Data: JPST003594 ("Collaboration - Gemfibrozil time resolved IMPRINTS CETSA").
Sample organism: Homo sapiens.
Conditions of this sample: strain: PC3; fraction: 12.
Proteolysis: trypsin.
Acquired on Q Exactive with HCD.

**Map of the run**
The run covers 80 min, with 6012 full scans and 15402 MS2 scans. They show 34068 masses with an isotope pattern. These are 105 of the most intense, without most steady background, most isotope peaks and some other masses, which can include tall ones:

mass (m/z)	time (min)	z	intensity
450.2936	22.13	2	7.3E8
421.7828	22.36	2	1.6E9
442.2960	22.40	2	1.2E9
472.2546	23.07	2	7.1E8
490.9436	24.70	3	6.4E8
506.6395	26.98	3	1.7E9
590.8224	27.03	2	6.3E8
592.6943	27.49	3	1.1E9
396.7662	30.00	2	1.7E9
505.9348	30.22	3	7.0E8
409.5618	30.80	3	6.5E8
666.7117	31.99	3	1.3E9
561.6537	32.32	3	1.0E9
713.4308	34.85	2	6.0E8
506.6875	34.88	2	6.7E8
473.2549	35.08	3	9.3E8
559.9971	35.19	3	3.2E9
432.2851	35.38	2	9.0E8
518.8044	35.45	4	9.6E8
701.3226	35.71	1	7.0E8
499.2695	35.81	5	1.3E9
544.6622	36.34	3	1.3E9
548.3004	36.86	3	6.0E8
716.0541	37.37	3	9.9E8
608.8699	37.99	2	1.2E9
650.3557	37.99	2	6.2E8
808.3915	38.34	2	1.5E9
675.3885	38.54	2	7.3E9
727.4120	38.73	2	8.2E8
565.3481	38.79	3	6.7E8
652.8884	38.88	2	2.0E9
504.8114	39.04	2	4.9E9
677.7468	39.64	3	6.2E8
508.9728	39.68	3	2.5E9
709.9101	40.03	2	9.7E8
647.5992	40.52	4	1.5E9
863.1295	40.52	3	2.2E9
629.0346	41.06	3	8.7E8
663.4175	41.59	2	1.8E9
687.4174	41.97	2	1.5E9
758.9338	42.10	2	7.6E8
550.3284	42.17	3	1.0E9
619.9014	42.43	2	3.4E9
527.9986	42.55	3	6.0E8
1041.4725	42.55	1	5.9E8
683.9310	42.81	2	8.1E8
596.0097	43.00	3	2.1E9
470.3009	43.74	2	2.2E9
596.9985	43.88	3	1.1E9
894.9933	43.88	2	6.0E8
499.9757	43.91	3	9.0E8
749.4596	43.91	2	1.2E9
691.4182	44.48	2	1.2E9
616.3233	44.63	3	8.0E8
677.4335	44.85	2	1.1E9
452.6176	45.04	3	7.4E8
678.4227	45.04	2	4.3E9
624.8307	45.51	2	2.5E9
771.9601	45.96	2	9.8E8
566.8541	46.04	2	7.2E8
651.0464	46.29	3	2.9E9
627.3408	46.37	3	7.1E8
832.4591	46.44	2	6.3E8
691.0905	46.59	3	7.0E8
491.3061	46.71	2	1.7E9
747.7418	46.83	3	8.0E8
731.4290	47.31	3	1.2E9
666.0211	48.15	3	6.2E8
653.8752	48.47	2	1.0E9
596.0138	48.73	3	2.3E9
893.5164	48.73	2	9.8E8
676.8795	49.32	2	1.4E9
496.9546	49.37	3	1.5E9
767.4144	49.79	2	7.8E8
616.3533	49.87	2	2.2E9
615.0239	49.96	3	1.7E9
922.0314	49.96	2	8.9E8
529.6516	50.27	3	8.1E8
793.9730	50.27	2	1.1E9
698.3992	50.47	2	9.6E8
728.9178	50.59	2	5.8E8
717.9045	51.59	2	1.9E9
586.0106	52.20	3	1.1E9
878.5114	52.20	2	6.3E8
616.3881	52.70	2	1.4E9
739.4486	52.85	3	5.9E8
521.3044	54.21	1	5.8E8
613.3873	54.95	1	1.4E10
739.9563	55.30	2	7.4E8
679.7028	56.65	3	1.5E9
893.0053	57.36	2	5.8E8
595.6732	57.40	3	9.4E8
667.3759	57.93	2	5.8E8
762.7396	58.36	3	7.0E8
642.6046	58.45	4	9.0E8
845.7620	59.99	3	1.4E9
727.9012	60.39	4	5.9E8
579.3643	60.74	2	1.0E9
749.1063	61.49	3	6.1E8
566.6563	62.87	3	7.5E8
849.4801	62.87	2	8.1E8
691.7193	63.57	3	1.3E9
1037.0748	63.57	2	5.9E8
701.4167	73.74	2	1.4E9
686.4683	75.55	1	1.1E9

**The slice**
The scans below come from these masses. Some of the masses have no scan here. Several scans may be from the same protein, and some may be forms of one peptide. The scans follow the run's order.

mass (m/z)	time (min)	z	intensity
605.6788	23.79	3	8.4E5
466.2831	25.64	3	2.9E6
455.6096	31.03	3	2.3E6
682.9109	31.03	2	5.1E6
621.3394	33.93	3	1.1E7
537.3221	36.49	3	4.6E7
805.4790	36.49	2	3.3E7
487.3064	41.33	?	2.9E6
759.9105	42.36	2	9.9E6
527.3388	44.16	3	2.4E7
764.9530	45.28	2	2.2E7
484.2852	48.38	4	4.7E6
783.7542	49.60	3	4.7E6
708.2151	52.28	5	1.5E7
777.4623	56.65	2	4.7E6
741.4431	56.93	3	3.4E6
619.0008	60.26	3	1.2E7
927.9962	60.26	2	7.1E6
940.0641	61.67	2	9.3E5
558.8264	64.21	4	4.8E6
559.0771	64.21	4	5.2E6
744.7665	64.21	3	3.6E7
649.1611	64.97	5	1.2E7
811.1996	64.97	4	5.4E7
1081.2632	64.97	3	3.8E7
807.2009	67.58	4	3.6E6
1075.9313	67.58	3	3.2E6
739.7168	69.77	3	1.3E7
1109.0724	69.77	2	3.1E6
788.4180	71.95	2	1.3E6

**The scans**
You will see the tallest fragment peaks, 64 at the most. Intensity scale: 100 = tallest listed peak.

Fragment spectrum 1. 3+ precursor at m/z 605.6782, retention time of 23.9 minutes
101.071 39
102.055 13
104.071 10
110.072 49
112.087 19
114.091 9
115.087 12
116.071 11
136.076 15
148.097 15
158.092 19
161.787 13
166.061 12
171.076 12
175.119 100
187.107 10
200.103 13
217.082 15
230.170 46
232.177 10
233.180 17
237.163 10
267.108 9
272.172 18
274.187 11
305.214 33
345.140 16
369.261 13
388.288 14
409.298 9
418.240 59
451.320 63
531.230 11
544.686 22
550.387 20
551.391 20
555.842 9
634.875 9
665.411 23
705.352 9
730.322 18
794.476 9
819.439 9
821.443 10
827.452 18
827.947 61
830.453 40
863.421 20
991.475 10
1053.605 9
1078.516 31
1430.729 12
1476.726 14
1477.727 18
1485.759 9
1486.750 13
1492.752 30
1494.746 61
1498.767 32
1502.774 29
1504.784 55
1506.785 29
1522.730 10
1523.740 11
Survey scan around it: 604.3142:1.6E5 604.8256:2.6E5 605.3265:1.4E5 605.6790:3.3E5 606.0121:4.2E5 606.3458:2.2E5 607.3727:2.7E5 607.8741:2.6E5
Ion assignments: 175.12: y1 | 274.19: y2 | 418.24: y4 | 705.35: y7 | 863.42: y9 | 991.48: y10 | 1078.52: y11 | 369.26: b1++ | 555.84: b5++ | 634.88: b7++ | 158.09: y1-NH3 | 345.14: int. SAEG | 101.07: Imm-Q | 102.06: Imm-E | 112.09: Imm-R-NH3 | 305.21: cleaved tag
ID: (tmtpro)-K(tmtpro)SQGTSAEGSVR - almost certain
Source protein: Golgin subfamily A member 3 (GOLGA3, Q08378)

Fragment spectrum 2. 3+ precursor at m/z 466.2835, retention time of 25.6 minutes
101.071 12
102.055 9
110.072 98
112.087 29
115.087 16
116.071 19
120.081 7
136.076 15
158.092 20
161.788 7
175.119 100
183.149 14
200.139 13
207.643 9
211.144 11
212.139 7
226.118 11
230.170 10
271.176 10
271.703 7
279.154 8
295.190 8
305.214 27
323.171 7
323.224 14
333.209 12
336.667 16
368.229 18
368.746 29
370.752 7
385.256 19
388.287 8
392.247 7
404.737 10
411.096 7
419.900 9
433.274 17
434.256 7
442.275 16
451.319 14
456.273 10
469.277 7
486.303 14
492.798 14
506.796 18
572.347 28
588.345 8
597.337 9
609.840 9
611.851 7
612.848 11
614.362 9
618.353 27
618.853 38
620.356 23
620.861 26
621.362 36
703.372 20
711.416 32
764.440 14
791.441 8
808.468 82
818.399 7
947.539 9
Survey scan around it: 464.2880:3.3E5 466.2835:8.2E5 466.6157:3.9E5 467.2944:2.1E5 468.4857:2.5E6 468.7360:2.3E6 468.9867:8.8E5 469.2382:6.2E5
Ion assignments: 175.12: y1 | 385.26: y3 | 486.30: y4 | 614.36: y5 | 711.42: y6 | 808.47: y7 | 404.74: y7++ | 433.27: b1 | 295.19: b2++ | 392.25: b4++ | 456.27: b5++ | 506.80: b6++ | 158.09: y1-NH3 | 271.18: y2-NH3 | 368.23: y3-NH3 | 469.28: y4-NH3 | 597.34: y5-NH3 | 791.44: y7-NH3 | 947.54: y8-NH3 | 572.35: b2-NH3 | 323.17: int. PPQ | 101.07: Imm-Q | 112.09: Imm-R-NH3 | 305.21: cleaved tag
ID: (tmtpro)-QRPPQTPLR - almost certain
Source protein: Constitutive coactivator of PPAR-gamma-like protein 1 (FAM120A, Q9NZB2)

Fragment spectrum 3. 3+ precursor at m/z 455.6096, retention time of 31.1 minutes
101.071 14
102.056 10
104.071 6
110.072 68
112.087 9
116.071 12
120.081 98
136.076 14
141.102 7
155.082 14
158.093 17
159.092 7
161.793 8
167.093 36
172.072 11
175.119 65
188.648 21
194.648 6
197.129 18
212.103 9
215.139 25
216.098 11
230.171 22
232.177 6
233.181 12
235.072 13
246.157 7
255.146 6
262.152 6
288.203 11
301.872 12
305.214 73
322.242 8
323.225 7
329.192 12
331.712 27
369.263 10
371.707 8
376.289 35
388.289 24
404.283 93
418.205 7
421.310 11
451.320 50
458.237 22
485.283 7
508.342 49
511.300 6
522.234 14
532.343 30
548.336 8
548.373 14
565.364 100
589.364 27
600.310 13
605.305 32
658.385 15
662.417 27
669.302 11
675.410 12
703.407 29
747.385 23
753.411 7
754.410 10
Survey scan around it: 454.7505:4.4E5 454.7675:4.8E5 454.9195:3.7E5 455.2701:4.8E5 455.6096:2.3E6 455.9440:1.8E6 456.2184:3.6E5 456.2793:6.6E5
Ion assignments: 451.32: y1 | 508.34: y2 | 565.36: y3 | 662.42: y4 | 331.71: y4++ | 404.28: b1 | 532.34: b2 | 589.36: b3 | 703.41: b4 | 548.34: y3-NH3 | 376.29: a1 | 675.41: a4 | 212.10: int. PGG | 101.07: Imm-Q | 305.21: cleaved tag
ID: (tmtpro)-VQGNPGGK(tmtpro) - almost certain
Source protein: Lipoma-preferred partner (LPP, Q93052)

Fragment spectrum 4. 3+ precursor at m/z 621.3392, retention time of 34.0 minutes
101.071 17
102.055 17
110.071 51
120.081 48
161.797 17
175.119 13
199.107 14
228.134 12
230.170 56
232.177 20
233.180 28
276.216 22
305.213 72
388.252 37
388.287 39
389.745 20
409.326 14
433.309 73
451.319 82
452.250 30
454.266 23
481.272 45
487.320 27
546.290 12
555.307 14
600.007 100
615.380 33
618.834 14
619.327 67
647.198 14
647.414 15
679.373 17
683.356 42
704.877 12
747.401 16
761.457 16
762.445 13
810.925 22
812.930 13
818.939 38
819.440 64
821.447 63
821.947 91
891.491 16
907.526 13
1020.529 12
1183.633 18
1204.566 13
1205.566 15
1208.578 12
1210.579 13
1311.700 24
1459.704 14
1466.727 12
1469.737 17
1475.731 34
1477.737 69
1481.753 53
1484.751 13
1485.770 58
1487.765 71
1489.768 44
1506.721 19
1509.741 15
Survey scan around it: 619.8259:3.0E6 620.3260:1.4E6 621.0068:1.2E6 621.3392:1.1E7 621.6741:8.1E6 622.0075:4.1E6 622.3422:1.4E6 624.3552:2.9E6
Ion assignments: 451.32: y1 | 389.75: y4++ | 907.53: y5 | 454.27: y5++ | 1183.63: y7 | 1311.70: y8 | 452.25: b1 | 679.37: b3 | 433.31: y1-H2O | 647.41: y3-NH3 | 761.46: y4-NH3 | 487.32: b2-CH4SO | 615.38: b3-CH4SO | 762.45: b4-CH4SO | 891.49: b5-CH4SO | 1020.53: b6-CH4SO | 600.01: parent-CH4SO+++ | 101.07: Imm-Q | 102.06: Imm-E | 120.08: Imm-F | 305.21: cleaved tag
ID: (tmtpro)-M(ox)VQFEENGRK(tmtpro) - almost certain
Source protein: T-complex protein 1 subunit gamma (CCT3, P49368)

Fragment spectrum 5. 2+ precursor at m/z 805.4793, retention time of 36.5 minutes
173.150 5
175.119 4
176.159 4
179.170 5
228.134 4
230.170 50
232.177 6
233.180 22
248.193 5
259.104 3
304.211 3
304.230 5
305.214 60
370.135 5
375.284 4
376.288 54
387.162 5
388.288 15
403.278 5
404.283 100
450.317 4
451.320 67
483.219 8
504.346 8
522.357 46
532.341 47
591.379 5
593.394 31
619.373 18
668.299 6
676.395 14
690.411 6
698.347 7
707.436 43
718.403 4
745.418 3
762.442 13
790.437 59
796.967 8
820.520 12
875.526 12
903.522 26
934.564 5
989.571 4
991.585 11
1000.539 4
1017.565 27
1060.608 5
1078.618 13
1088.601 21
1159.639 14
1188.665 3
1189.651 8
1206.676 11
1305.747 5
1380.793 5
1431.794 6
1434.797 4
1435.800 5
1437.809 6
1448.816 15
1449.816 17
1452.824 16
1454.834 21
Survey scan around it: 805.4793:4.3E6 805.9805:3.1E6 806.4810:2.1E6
Ion assignments: 451.32: y1 | 522.36: y2 | 593.39: y3 | 707.44: y4 | 820.52: y5 | 934.56: y6 | 991.59: y7 | 1078.62: y8 | 1206.68: y9 | 404.28: b1 | 532.34: b2 | 619.37: b3 | 676.40: b4 | 790.44: b5 | 903.52: b6 | 1017.57: b7 | 1088.60: b8 | 1159.64: b9 | 690.41: y4-NH3 | 1060.61: y8-H2O | 1188.67: y9-H2O | 1189.65: y9-NH3 | 1000.54: b7-NH3 | 376.29: a1 | 504.35: a2 | 591.38: a3 | 762.44: a5 | 875.53: a6 | 989.57: a7 | 796.97: parent-NH3++ | 228.13: int. NI | 259.10: int. SGN | 387.16: int. QSGN | 305.21: cleaved tag
ID: (tmtpro)-VQSGNINAAK(tmtpro) - almost certain
Source protein: T-complex protein 1 subunit gamma (CCT3, P49368)

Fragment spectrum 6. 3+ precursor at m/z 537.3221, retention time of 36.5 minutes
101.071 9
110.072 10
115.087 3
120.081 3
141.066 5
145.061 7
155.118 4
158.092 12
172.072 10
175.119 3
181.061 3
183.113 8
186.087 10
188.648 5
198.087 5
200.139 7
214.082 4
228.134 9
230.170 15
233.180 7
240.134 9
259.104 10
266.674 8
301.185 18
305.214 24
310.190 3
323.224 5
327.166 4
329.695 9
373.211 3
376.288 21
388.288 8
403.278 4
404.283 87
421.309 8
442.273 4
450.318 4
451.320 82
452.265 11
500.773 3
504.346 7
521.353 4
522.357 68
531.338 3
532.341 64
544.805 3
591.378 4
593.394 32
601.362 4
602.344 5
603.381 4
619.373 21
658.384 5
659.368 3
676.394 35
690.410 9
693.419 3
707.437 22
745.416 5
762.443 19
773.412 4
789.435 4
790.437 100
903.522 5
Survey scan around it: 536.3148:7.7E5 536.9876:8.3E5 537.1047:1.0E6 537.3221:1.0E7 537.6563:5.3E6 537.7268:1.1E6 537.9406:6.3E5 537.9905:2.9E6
The same neutral mass as scan 5, in a different charge state and at about the same time. Shared peaks include that scan's b3, b4, b5, b6, y1, y2, y3 and y4.
Ion assignments: 451.32: y1 | 522.36: y2 | 593.39: y3 | 707.44: y4 | 404.28: b1 | 532.34: b2 | 619.37: b3 | 676.39: b4 | 790.44: b5 | 903.52: b6 | 690.41: y4-NH3 | 601.36: b3-H2O | 602.34: b3-NH3 | 658.38: b4-H2O | 659.37: b4-NH3 | 773.41: b5-NH3 | 376.29: a1 | 504.35: a2 | 591.38: a3 | 762.44: a5 | 145.06: int. SG | 158.09: int. NA-CO | 172.07: int. GN | 186.09: int. NA | 200.14: int. NI-CO | 228.13: int. NI | 259.10: int. SGN | 101.07: Imm-Q | 305.21: cleaved tag
ID: (tmtpro)-VQSGNINAAK(tmtpro) - almost certain
Source protein: T-complex protein 1 subunit gamma (CCT3, P49368)

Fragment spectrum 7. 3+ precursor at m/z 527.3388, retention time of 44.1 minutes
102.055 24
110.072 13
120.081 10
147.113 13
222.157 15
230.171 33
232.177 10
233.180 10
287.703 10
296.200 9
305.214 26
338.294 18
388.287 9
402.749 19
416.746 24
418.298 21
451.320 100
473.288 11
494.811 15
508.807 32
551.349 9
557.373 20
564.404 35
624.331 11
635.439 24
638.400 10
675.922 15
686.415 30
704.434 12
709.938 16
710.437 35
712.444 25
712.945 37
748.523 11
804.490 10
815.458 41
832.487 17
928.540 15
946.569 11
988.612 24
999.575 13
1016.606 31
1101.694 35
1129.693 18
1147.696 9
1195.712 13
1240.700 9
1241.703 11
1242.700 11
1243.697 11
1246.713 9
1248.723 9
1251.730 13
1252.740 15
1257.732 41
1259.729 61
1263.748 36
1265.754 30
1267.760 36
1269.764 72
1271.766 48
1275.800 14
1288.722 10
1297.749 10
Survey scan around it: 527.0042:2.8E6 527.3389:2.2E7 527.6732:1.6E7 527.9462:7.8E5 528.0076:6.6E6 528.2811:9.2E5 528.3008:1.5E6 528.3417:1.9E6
Ion assignments: 451.32: y1 | 564.40: y2 | 635.44: y3 | 748.52: y4 | 418.30: b1 | 287.70: b2++ | 832.49: b4 | 416.75: b4++ | 473.29: b5++ | 1016.61: b6 | 508.81: b6++ | 1129.69: b7 | 557.37: b2-NH3 | 686.42: b3-NH3 | 815.46: b4-NH3 | 928.54: b5-NH3 | 999.58: b6-NH3 | 804.49: a4 | 988.61: a6 | 1101.69: a7 | 102.06: Imm-E | 305.21: cleaved tag
ID: (tmtpro)-LREELAIK(tmtpro) - almost certain
Source protein: Golgin subfamily A member 3 (GOLGA3, Q08378)

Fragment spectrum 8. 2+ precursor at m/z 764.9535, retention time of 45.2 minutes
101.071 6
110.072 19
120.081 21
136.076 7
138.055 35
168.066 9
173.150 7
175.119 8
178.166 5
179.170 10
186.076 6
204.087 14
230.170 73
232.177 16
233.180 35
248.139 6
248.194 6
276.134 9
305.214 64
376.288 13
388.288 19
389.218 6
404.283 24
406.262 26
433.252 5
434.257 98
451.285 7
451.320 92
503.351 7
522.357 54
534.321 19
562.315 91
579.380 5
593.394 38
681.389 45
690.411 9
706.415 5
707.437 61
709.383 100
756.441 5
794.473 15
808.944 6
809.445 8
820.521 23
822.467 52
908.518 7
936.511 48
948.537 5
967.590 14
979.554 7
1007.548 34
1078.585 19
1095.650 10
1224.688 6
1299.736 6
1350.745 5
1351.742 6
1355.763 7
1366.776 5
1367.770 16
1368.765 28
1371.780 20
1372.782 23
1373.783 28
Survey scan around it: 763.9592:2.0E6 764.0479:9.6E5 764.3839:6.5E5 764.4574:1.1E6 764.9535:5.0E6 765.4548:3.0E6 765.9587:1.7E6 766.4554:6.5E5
Ion assignments: 451.32: y1 | 579.38: y2 | 707.44: y3 | 820.52: y4 | 967.59: y5 | 1095.65: y6 | 434.26: b1 | 562.32: b2 | 709.38: b3 | 822.47: b4 | 1078.59: b6 | 690.41: y3-NH3 | 406.26: a1 | 534.32: a2 | 681.39: a3 | 794.47: a4 | 756.44: parent-NH3++ | 248.14: int. QF-CO | 276.13: int. QF | 389.22: int. QFL | 101.07: Imm-Q | 120.08: Imm-F | 305.21: cleaved tag
ID: (tmtpro)-EQFLQQK(tmtpro) - almost certain
Source protein: Golgin subfamily A member 3 (GOLGA3, Q08378)

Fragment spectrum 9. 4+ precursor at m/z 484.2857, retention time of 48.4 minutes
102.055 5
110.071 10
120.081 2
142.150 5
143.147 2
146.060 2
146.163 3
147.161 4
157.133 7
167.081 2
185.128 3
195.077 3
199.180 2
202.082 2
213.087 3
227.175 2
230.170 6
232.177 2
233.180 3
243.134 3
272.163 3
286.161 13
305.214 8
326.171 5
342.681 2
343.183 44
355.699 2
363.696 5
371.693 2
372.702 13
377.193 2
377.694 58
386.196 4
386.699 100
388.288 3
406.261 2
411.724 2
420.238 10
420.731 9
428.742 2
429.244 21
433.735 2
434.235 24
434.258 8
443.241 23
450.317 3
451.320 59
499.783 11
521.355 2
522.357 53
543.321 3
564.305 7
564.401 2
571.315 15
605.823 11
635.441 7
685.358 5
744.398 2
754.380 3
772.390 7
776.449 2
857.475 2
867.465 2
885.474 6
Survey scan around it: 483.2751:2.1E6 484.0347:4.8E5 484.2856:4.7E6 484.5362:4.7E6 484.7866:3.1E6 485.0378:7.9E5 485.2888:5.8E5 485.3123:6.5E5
Ion assignments: 451.32: y1 | 522.36: y2 | 635.44: y3 | 434.26: b1 | 571.32: b2 | 286.16: b2++ | 685.36: b3 | 343.18: b3++ | 772.39: b4 | 386.70: b4++ | 885.47: b5 | 443.24: b5++ | 499.78: b6++ | 564.31: b7++ | 754.38: b4-H2O | 377.69: b4-H2O++ | 867.47: b5-H2O | 434.24: b5-H2O++ | 605.82: b8-H2O++ | 406.26: a1 | 543.32: a2 | 744.40: a4 | 857.48: a5 | 157.13: int. AL-CO | 185.13: int. AL | 199.18: int. IL-CO | 202.08: int. NS | 227.18: int. IL | 243.13: int. LE | 102.06: Imm-E | 110.07: Imm-H | 305.21: cleaved tag
ID: (tmtpro)-EHNSILETALAK(tmtpro) - almost certain
Source protein: Golgin subfamily A member 3 (GOLGA3, Q08378)

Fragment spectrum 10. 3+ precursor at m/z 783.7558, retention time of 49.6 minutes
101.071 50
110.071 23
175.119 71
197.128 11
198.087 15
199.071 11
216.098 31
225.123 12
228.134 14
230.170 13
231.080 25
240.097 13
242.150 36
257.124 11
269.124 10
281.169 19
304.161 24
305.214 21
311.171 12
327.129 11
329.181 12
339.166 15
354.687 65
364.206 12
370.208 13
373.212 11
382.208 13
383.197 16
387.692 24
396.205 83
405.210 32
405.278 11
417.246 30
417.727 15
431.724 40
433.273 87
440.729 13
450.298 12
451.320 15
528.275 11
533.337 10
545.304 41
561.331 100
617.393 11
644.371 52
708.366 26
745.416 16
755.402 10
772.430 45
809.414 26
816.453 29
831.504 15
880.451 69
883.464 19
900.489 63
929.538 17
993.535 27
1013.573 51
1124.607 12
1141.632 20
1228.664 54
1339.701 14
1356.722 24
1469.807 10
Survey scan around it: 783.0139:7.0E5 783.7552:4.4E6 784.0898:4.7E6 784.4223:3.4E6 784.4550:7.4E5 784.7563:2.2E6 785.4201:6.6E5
Ion assignments: 175.12: y1 | 304.16: y2 | 417.25: y3 | 545.30: y4 | 644.37: y5 | 772.43: y6 | 900.49: y7 | 1013.57: y8 | 1141.63: y9 | 1228.66: y10 | 1356.72: y11 | 1469.81: y12 | 433.27: b1 | 561.33: b2 | 708.37: b3 | 809.41: b4 | 880.45: b5 | 993.54: b6 | 528.28: y4-NH3 | 755.40: y6-NH3 | 883.46: y7-NH3 | 1124.61: y9-NH3 | 1339.70: y11-NH3 | 745.42: b4-CH4SO | 816.45: b5-CH4SO | 929.54: b6-CH4SO | 405.28: a1 | 533.34: a2 | 198.09: int. QS-H2O | 216.10: int. QS | 228.13: int. QV | 242.15: int. LQ | 257.12: int. QQ | 311.17: int. LQS-H2O | 329.18: int. LQS | 370.21: int. QLQ | 101.07: Imm-Q | 305.21: cleaved tag
ID: (tmtpro)-QQM(ox)TALQSQLQQVQLER - almost certain
Source protein: Golgin subfamily A member 3 (GOLGA3, Q08378)

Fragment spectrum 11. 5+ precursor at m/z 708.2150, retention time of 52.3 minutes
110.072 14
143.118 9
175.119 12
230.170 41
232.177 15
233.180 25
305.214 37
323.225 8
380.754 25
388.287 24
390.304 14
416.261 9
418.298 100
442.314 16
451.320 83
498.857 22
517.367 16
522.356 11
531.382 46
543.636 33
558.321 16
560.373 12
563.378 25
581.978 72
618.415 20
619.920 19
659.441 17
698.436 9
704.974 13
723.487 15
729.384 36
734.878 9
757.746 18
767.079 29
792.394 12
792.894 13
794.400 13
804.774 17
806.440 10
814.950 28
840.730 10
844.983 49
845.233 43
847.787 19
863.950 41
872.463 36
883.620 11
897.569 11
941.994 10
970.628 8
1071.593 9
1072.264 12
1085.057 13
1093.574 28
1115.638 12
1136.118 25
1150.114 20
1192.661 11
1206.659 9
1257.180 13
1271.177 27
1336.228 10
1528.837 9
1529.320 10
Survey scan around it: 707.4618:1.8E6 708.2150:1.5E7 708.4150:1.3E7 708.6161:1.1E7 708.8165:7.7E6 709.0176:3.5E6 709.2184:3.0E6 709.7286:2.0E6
Ion assignments: 451.32: y1 | 883.62: y2 | 442.31: y2++ | 498.86: y3++ | 563.38: y4++ | 619.92: y5++ | 704.97: y7++ | 897.57: y12++ | 418.30: b1 | 517.37: b2 | 380.75: b4++ | 1115.64: b7 | 558.32: b7++ | 814.95: b11++ | 543.64: b11+++ | 872.46: b12++ | 581.98: b12+++ | 1093.57: b18++ | 729.38: b18+++ | 1150.11: b19++ | 767.08: b19+++ | 1206.66: b20++ | 804.77: b20+++ | 1271.18: b21++ | 847.79: b21+++ | 806.44: b11-NH3++ | 863.95: b12-NH3++ | 941.99: b14-NH3++ | 1085.06: b18-NH3++ | 390.30: a1 | 305.21: cleaved tag
ID: (tmtpro)-IVSRPEELREDDVGTGAGLLEIK(tmtpro)K(tmtpro) - almost certain
Source protein: T-complex protein 1 subunit gamma (CCT3, P49368)

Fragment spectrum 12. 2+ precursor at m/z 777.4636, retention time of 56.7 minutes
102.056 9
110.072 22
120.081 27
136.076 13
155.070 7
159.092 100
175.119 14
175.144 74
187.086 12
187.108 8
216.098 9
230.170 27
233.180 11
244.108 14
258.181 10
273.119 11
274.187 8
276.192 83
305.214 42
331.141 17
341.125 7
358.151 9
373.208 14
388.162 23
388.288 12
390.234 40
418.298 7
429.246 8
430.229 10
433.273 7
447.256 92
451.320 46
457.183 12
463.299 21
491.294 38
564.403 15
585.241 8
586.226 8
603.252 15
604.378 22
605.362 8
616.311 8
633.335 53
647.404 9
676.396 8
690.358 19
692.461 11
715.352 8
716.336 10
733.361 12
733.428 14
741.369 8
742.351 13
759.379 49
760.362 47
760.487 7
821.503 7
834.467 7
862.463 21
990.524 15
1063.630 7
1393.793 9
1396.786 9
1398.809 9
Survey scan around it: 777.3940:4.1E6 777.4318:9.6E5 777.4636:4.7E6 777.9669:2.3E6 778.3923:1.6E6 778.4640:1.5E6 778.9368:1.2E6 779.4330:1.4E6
Ion assignments: 451.32: y1 | 564.40: y2 | 692.46: y3 | 821.50: y4 | 1063.63: y6 | 491.29: b1 | 604.38: b2 | 862.46: b4 | 990.52: b5 | 463.30: a1 | 834.47: a4 | 102.06: Imm-E | 159.09: Imm-W | 305.21: cleaved tag
ID: (tmtpro)-WLEEQLK(tmtpro) - almost certain
Source protein: Golgin subfamily A member 3 (GOLGA3, Q08378)

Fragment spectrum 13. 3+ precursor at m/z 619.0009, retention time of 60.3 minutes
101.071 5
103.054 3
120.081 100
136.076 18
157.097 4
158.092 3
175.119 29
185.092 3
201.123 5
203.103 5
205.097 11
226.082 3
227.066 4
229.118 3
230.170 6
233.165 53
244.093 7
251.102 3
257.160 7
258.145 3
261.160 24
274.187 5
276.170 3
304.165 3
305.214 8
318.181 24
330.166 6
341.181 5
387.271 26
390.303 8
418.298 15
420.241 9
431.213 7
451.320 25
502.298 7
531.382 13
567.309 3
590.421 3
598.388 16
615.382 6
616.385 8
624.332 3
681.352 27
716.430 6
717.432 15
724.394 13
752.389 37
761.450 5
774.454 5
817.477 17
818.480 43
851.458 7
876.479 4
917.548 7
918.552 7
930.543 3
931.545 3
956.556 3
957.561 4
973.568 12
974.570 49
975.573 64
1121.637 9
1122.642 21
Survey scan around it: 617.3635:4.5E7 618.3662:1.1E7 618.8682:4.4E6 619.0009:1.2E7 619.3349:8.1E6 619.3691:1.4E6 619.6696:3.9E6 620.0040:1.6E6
Ion assignments: 451.32: y1 | 598.39: y2 | 761.45: y3 | 876.48: y4 | 420.24: b1 | 567.31: b2 | 624.33: b3 | 681.35: b4 | 752.39: b5 | 851.46: b6 | 724.39: a5 | 101.07: Imm-Q | 120.08: Imm-F | 136.08: Imm-Y | 305.21: cleaved tag
ID: (tmtpro)-DFGGAVQDYFK(tmtpro) - almost certain
Source protein: tRNA (guanine(6)-N(2))-methyltransferase THUMP3 (THUMPD3, Q9BV44)

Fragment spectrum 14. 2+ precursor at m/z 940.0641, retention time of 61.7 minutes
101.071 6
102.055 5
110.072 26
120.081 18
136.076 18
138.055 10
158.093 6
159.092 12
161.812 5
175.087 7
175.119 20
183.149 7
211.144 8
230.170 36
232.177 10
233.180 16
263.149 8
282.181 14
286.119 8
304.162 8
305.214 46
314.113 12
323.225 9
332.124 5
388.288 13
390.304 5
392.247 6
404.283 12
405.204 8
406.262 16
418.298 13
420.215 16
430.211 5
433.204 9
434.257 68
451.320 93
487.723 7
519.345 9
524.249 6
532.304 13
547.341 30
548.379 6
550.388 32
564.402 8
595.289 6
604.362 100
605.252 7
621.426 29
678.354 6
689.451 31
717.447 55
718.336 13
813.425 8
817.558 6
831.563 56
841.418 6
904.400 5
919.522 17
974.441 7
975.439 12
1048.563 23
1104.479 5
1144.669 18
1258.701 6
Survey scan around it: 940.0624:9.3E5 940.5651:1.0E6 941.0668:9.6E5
Ion assignments: 451.32: y1 | 550.39: y2 | 621.43: y3 | 831.56: y5 | 434.26: b1 | 547.34: b2 | 604.36: b3 | 717.45: b4 | 919.52: b5 | 1048.56: b6 | 1258.70: b8 | 1144.67: y7-H2O | 406.26: a1 | 519.35: a2 | 689.45: a4 | 183.15: int. PL-CO | 211.14: int. PL | 282.18: int. PLA | 314.11: int. W(ox)E-H2O | 332.12: int. W(ox)E | 102.06: Imm-E | 159.09: Imm-W | 305.21: cleaved tag
ID: (tmtpro)-ELGIW(ox)EPLAVK(tmtpro) - highly likely
Source protein: T-complex protein 1 subunit gamma (CCT3, P49368)

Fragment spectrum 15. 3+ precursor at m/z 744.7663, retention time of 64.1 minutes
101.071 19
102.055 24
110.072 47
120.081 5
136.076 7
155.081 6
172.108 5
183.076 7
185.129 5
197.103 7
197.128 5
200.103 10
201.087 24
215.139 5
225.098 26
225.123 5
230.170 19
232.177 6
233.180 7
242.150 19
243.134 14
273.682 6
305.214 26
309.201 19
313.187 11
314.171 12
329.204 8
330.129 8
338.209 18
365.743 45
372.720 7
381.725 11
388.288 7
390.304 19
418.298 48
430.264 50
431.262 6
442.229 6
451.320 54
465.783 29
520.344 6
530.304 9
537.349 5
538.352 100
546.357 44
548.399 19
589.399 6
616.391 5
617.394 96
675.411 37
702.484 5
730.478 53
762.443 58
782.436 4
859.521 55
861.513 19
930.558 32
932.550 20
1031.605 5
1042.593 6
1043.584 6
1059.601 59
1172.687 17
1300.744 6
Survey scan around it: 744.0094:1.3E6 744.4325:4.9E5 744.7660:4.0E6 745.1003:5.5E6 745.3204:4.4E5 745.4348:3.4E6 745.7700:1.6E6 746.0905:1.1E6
Ion assignments: 451.32: y1 | 538.35: y2 | 675.41: y3 | 338.21: y3++ | 762.44: y4 | 381.73: y4++ | 861.51: y5 | 431.26: y5++ | 932.55: y6 | 418.30: b1 | 546.36: b2 | 617.39: b3 | 730.48: b4 | 859.52: b5 | 930.56: b6 | 1059.60: b7 | 1172.69: b8 | 1300.74: b9 | 520.34: y2-H2O | 329.20: y3-H2O++ | 372.72: y4-H2O++ | 1043.58: y7-NH3 | 390.30: a1 | 589.40: a3 | 702.48: a4 | 1031.61: a7 | 172.11: int. QA-CO | 183.08: int. EA-H2O | 185.13: int. AL | 197.10: int. SH-CO | 200.10: int. QA | 201.09: int. EA | 215.14: int. LE-CO | 225.10: int. SH | 225.12: int. LE-H2O | 242.15: int. LQ | 243.13: int. LE | 313.19: int. QAL | 314.17: int. ALE | 330.13: int. EAE | 442.23: int. QALE | 101.07: Imm-Q | 102.06: Imm-E | 110.07: Imm-H | 305.21: cleaved tag
ID: (tmtpro)-IQALEAELQAVSHSK(tmtpro) - almost certain
Source protein: Golgin subfamily A member 3 (GOLGA3, Q08378)

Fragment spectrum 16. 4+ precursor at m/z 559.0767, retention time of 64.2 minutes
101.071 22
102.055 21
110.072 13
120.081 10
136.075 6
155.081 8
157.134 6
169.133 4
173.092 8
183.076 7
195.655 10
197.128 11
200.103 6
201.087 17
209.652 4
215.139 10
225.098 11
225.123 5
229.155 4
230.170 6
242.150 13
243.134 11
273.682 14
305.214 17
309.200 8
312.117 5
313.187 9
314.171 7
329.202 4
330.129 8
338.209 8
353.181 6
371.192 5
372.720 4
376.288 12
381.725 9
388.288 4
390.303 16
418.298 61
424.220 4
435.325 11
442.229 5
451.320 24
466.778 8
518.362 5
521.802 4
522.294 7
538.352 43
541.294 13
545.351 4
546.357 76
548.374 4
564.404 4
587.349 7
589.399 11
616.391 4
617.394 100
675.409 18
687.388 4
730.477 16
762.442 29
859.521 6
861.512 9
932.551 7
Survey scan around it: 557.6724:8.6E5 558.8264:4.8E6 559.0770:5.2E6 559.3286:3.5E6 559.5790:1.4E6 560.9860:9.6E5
Ion assignments: 451.32: y1 | 538.35: y2 | 675.41: y3 | 338.21: y3++ | 762.44: y4 | 381.73: y4++ | 861.51: y5 | 932.55: y6 | 466.78: y6++ | 587.35: y8++ | 687.39: y10++ | 418.30: b1 | 546.36: b2 | 617.39: b3 | 730.48: b4 | 859.52: b5 | 329.20: y3-H2O++ | 372.72: y4-H2O++ | 521.80: y7-H2O++ | 522.29: y7-NH3++ | 390.30: a1 | 518.36: a2 | 589.40: a3 | 173.09: int. EA-CO | 183.08: int. EA-H2O | 200.10: int. QA | 201.09: int. EA | 215.14: int. LE-CO | 225.10: int. SH | 225.12: int. LE-H2O | 242.15: int. LQ | 243.13: int. LE | 312.12: int. EAE-H2O | 313.19: int. QAL | 314.17: int. ALE | 330.13: int. EAE | 353.18: int. ELQ-H2O | 371.19: int. ELQ | 442.23: int. QALE | 101.07: Imm-Q | 102.06: Imm-E | 110.07: Imm-H | 305.21: cleaved tag
ID: (tmtpro)-IQALEAELQAVSHSK(tmtpro) as its M+1 isotope - almost certain
Source protein: Golgin subfamily A member 3 (GOLGA3, Q08378)

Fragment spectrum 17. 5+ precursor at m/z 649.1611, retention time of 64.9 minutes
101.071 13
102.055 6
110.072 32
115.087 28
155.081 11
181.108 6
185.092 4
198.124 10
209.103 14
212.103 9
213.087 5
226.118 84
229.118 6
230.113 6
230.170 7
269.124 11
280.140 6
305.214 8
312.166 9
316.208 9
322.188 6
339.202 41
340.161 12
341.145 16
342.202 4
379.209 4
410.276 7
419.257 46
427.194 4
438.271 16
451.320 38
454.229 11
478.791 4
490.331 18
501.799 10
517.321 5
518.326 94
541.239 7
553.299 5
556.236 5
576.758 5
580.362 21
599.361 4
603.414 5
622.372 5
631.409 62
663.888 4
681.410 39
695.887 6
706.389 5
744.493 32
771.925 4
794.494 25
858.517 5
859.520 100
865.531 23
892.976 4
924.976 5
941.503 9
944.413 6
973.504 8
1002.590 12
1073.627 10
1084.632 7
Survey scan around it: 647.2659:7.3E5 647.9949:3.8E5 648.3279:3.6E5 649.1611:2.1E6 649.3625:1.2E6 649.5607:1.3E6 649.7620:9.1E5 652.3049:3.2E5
Ion assignments: 451.32: y1 | 580.36: y2 | 681.41: y3 | 794.49: y4 | 865.53: y5 | 1002.59: y6 | 501.80: y6++ | 1073.63: y7 | 622.37: y9++ | 695.89: y10++ | 924.98: y16++ | 973.50: y17++ | 419.26: b1 | 518.33: b2 | 631.41: b3 | 744.49: b4 | 859.52: b5 | 1084.63: b7 | 663.89: y10-CH4SO++ | 892.98: y16-CH4SO++ | 941.50: y17-CH4SO++ | 490.33: a2 | 603.41: a3 | 155.08: int. PG | 181.11: int. AH-CO | 185.09: int. DP-CO | 198.12: int. PQ-CO | 209.10: int. AH | 212.10: int. PGG | 213.09: int. DP | 226.12: int. PQ | 229.12: int. LD | 269.12: int. PGGG | 280.14: int. AHA | 322.19: int. HAL | 339.20: int. PQL | 340.16: int. PGGGA | 341.15: int. DPQ | 342.20: int. LLD | 379.21: int. AVAH | 427.19: int. PGGGAS | 438.27: int. PQLV | 454.23: int. LDPQ | 101.07: Imm-Q | 102.06: Imm-E | 110.07: Imm-H | 305.21: cleaved tag
ID: (tmtpro)-NVLLDPQLVPGGGASEM(ox)AVAHALTEK(tmtpro) - almost certain
Source protein: T-complex protein 1 subunit gamma (CCT3, P49368)

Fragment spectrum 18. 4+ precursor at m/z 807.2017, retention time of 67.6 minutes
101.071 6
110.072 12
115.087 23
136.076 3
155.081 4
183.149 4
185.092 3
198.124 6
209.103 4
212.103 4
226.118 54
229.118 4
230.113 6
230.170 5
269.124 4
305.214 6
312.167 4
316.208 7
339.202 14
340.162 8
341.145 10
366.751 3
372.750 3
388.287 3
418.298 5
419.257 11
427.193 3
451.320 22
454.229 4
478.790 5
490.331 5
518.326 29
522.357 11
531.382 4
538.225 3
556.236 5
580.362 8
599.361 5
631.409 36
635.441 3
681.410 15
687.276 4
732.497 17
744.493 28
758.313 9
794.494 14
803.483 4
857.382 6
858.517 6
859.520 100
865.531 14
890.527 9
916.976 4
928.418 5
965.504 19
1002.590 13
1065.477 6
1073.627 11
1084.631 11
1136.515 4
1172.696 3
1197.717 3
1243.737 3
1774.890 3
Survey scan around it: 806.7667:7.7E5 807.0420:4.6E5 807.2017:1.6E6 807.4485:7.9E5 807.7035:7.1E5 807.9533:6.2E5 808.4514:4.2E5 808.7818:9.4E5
Against scan 17, the neutral mass is about 15.99 Da lighter. Recurring here: scan 17's b7, y1, y2, y3, y4, y5, y6 and y7. Shifted by that mass, divided by the ion's charge: scan 17's y16++ to 916.98, y17++ to 965.50.
Ion assignments: 451.32: y1 | 580.36: y2 | 681.41: y3 | 794.49: y4 | 865.53: y5 | 1002.59: y6 | 1073.63: y7 | 1172.70: y8 | 1243.74: y9 | 916.98: y16++ | 965.50: y17++ | 419.26: b1 | 518.33: b2 | 631.41: b3 | 744.49: b4 | 859.52: b5 | 1084.63: b7 | 1197.72: b8 | 490.33: a2 | 155.08: int. PG | 198.12: int. PQ-CO | 209.10: int. AH | 212.10: int. PGG | 226.12: int. PQ | 229.12: int. LD | 269.12: int. PGGG | 339.20: int. PQL | 340.16: int. PGGGA | 341.15: int. DPQ | 427.19: int. PGGGAS | 454.23: int. LDPQ | 101.07: Imm-Q | 110.07: Imm-H | 305.21: cleaved tag
ID: (tmtpro)-NVLLDPQLVPGGGASEMAVAHALTEK(tmtpro) - almost certain
Source protein: T-complex protein 1 subunit gamma (CCT3, P49368)

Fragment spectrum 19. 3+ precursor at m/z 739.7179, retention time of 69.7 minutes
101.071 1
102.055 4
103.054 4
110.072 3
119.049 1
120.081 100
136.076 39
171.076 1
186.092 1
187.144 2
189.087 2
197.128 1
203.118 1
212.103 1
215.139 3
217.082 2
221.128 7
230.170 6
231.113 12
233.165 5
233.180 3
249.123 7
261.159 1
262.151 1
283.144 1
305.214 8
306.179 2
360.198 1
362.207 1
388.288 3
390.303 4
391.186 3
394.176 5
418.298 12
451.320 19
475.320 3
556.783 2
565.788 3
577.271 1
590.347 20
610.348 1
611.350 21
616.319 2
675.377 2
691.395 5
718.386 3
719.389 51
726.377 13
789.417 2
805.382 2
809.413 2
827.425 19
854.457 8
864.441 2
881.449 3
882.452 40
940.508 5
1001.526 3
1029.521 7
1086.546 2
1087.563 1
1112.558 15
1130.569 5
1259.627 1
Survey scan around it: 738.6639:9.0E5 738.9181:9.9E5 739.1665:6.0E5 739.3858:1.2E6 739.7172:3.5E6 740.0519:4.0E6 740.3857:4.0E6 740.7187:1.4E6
Ion assignments: 451.32: y1 | 611.35: y2 | 306.18: y2++ | 726.38: y3 | 827.43: y4 | 940.51: y5 | 418.30: b1 | 475.32: b2 | 590.35: b3 | 719.39: b4 | 882.45: b5 | 1029.52: b6 | 1130.57: b7 | 809.41: y4-H2O | 864.44: b5-H2O | 1112.56: b7-H2O | 1259.63: b8-H2O | 390.30: a1 | 691.40: a4 | 854.46: a5 | 1001.53: a6 | 187.14: int. IT-CO | 189.09: int. TD-CO | 197.13: int. IT-H2O | 215.14: int. IT | 217.08: int. TD | 221.13: int. FT-CO | 231.11: int. FT-H2O | 233.17: int. FI-CO | 249.12: int. FT | 261.16: int. FI | 362.21: int. TFI | 102.06: Imm-E | 120.08: Imm-F | 136.08: Imm-Y | 305.21: cleaved tag
ID: (tmtpro)-IGDEYFTFITDC(cam)K(tmtpro) - almost certain
Source protein: T-complex protein 1 subunit gamma (CCT3, P49368)

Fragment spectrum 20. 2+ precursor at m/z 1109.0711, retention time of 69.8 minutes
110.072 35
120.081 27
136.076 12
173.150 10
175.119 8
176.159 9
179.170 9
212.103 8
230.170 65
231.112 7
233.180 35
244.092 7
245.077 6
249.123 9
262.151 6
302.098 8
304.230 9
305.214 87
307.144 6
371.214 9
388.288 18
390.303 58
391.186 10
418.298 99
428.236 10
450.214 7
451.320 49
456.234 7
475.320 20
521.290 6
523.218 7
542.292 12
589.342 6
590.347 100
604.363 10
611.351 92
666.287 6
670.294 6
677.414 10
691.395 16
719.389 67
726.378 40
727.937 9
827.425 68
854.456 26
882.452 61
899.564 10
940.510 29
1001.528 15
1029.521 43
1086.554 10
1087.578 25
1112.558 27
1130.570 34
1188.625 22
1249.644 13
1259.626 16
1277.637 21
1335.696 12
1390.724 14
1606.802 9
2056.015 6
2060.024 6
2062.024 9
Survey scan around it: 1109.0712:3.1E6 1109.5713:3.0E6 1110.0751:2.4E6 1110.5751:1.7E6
Same neutral mass as scan 19, in a different charge state and at about the same time. Recurring here: that scan's b5, b6, b7, y1, y2, y3, y4 and y5.
Ion assignments: 451.32: y1 | 611.35: y2 | 726.38: y3 | 827.43: y4 | 940.51: y5 | 1087.58: y6 | 1188.63: y7 | 1335.70: y8 | 418.30: b1 | 475.32: b2 | 590.35: b3 | 719.39: b4 | 882.45: b5 | 1029.52: b6 | 1130.57: b7 | 1277.64: b8 | 1390.72: b9 | 1606.80: b11 | 1112.56: b7-H2O | 1259.63: b8-H2O | 390.30: a1 | 691.40: a4 | 854.46: a5 | 1001.53: a6 | 1249.64: a8 | 231.11: int. FT-H2O | 245.08: int. DE | 249.12: int. FT | 302.10: int. GDE | 120.08: Imm-F | 136.08: Imm-Y | 305.21: cleaved tag
ID: (tmtpro)-IGDEYFTFITDC(cam)K(tmtpro) - almost certain
Source protein: T-complex protein 1 subunit gamma (CCT3, P49368)

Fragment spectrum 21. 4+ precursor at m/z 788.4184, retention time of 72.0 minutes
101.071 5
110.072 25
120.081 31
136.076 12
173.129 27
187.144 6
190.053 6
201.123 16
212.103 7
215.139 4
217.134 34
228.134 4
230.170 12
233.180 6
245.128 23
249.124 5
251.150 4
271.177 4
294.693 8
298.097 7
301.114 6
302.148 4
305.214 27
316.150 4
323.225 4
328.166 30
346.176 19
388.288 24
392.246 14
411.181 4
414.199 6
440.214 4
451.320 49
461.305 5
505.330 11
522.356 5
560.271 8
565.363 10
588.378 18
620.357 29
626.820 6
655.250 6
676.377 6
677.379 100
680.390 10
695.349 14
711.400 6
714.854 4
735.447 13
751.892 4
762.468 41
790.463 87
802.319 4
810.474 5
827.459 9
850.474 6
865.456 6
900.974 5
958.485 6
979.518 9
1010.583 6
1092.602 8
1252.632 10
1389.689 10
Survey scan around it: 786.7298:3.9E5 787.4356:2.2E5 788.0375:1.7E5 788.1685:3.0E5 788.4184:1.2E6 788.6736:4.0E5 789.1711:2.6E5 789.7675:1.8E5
Ion assignments: 451.32: y1 | 588.38: y2 | 294.69: y2++ | 735.45: y3 | 850.47: y4 | 979.52: y5 | 1092.60: y6 | 1252.63: y7 | 626.82: y7++ | 1389.69: y8 | 695.35: y8++ | 751.89: y9++ | 865.46: y12++ | 900.97: y13++ | 958.49: y14++ | 392.25: b1 | 505.33: b2 | 620.36: b3 | 677.38: b4 | 790.46: b5 | 762.47: a5 | 173.13: int. TV-CO | 201.12: int. TV | 217.13: int. PF-CO | 228.13: int. GGL | 245.13: int. PF | 249.12: int. FT | 251.15: int. IH | 298.10: int. HC(cam) | 301.11: int. DAGG | 316.15: int. TVD | 328.17: int. PFT-H2O | 346.18: int. PFT | 411.18: int. IHC(cam) | 560.27: int. PFTVD | 110.07: Imm-H | 120.08: Imm-F | 305.21: cleaved tag
ID: (tmtpro)-SLDGIPFTVDAGGLIHC(cam)IEDFHK(tmtpro) as its M+1 isotope - almost certain
Source protein: Lipoma-preferred partner (LPP, Q93052)

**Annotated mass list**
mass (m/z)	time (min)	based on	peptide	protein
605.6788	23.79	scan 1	(tmtpro)-K(tmtpro)SQGTSAEGSVR	GOLGA3
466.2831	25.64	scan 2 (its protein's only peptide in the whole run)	(tmtpro)-QRPPQTPLR	FAM120A (rests on one peptide)
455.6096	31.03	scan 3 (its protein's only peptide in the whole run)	(tmtpro)-VQGNPGGK(tmtpro)	LPP (rests on one peptide)
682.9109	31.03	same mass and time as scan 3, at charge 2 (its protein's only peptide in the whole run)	(tmtpro)-VQGNPGGK(tmtpro)	LPP (rests on one peptide)
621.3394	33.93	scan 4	(tmtpro)-M(ox)VQFEENGRK(tmtpro)	CCT3
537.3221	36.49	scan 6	(tmtpro)-VQSGNINAAK(tmtpro)	CCT3
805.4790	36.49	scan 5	(tmtpro)-VQSGNINAAK(tmtpro)	CCT3
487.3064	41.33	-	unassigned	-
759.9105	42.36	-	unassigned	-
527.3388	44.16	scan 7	(tmtpro)-LREELAIK(tmtpro)	GOLGA3
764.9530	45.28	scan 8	(tmtpro)-EQFLQQK(tmtpro)	GOLGA3
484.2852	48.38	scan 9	(tmtpro)-EHNSILETALAK(tmtpro)	GOLGA3
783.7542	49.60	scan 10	(tmtpro)-QQM(ox)TALQSQLQQVQLER	GOLGA3
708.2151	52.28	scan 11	(tmtpro)-IVSRPEELREDDVGTGAGLLEIK(tmtpro)K(tmtpro)	CCT3
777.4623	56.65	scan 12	(tmtpro)-WLEEQLK(tmtpro)	GOLGA3
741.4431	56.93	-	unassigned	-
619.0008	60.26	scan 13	(tmtpro)-DFGGAVQDYFK(tmtpro)	THUMPD3
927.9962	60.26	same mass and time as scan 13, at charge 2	(tmtpro)-DFGGAVQDYFK(tmtpro)	THUMPD3
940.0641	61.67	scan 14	(tmtpro)-ELGIW(ox)EPLAVK(tmtpro)	CCT3
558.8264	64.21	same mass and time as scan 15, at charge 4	(tmtpro)-IQALEAELQAVSHSK(tmtpro)	GOLGA3
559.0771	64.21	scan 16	(tmtpro)-IQALEAELQAVSHSK(tmtpro) as its M+1 isotope	GOLGA3
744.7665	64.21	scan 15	(tmtpro)-IQALEAELQAVSHSK(tmtpro)	GOLGA3
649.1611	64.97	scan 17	(tmtpro)-NVLLDPQLVPGGGASEM(ox)AVAHALTEK(tmtpro)	CCT3
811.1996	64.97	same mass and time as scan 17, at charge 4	(tmtpro)-NVLLDPQLVPGGGASEM(ox)AVAHALTEK(tmtpro)	CCT3
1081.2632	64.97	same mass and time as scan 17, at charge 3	(tmtpro)-NVLLDPQLVPGGGASEM(ox)AVAHALTEK(tmtpro)	CCT3
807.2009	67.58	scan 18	(tmtpro)-NVLLDPQLVPGGGASEMAVAHALTEK(tmtpro)	CCT3
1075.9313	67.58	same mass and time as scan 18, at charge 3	(tmtpro)-NVLLDPQLVPGGGASEMAVAHALTEK(tmtpro)	CCT3
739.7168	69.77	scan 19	(tmtpro)-IGDEYFTFITDC(cam)K(tmtpro)	CCT3
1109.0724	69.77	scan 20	(tmtpro)-IGDEYFTFITDC(cam)K(tmtpro)	CCT3
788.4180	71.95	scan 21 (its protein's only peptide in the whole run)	(tmtpro)-SLDGIPFTVDAGGLIHC(cam)IEDFHK(tmtpro) as its M+1 isotope	LPP (rests on one peptide)

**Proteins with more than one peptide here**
- Scans 1, 7, 8, 9, 10, 12, 15 and 16: 7 peptides of Golgin subfamily A member 3 (GOLGA3, Q08378). These scans cover residues 106-117, 157-163, 538-554, 813-820, 843-849, 1044-1058 and 1133-1144 of its 1498 residues.
- Scans 3 and 21: 2 peptides of Lipoma-preferred partner (LPP, Q93052). These scans cover residues 101-108 and 508-530 of its 612 residues.
- Scans 4, 5, 6, 11, 14, 17, 18, 19 and 20: 6 peptides of T-complex protein 1 subunit gamma (CCT3, P49368). These scans cover residues 22-31, 182-191, 331-367, 400-425 and 492-502 of its 545 residues.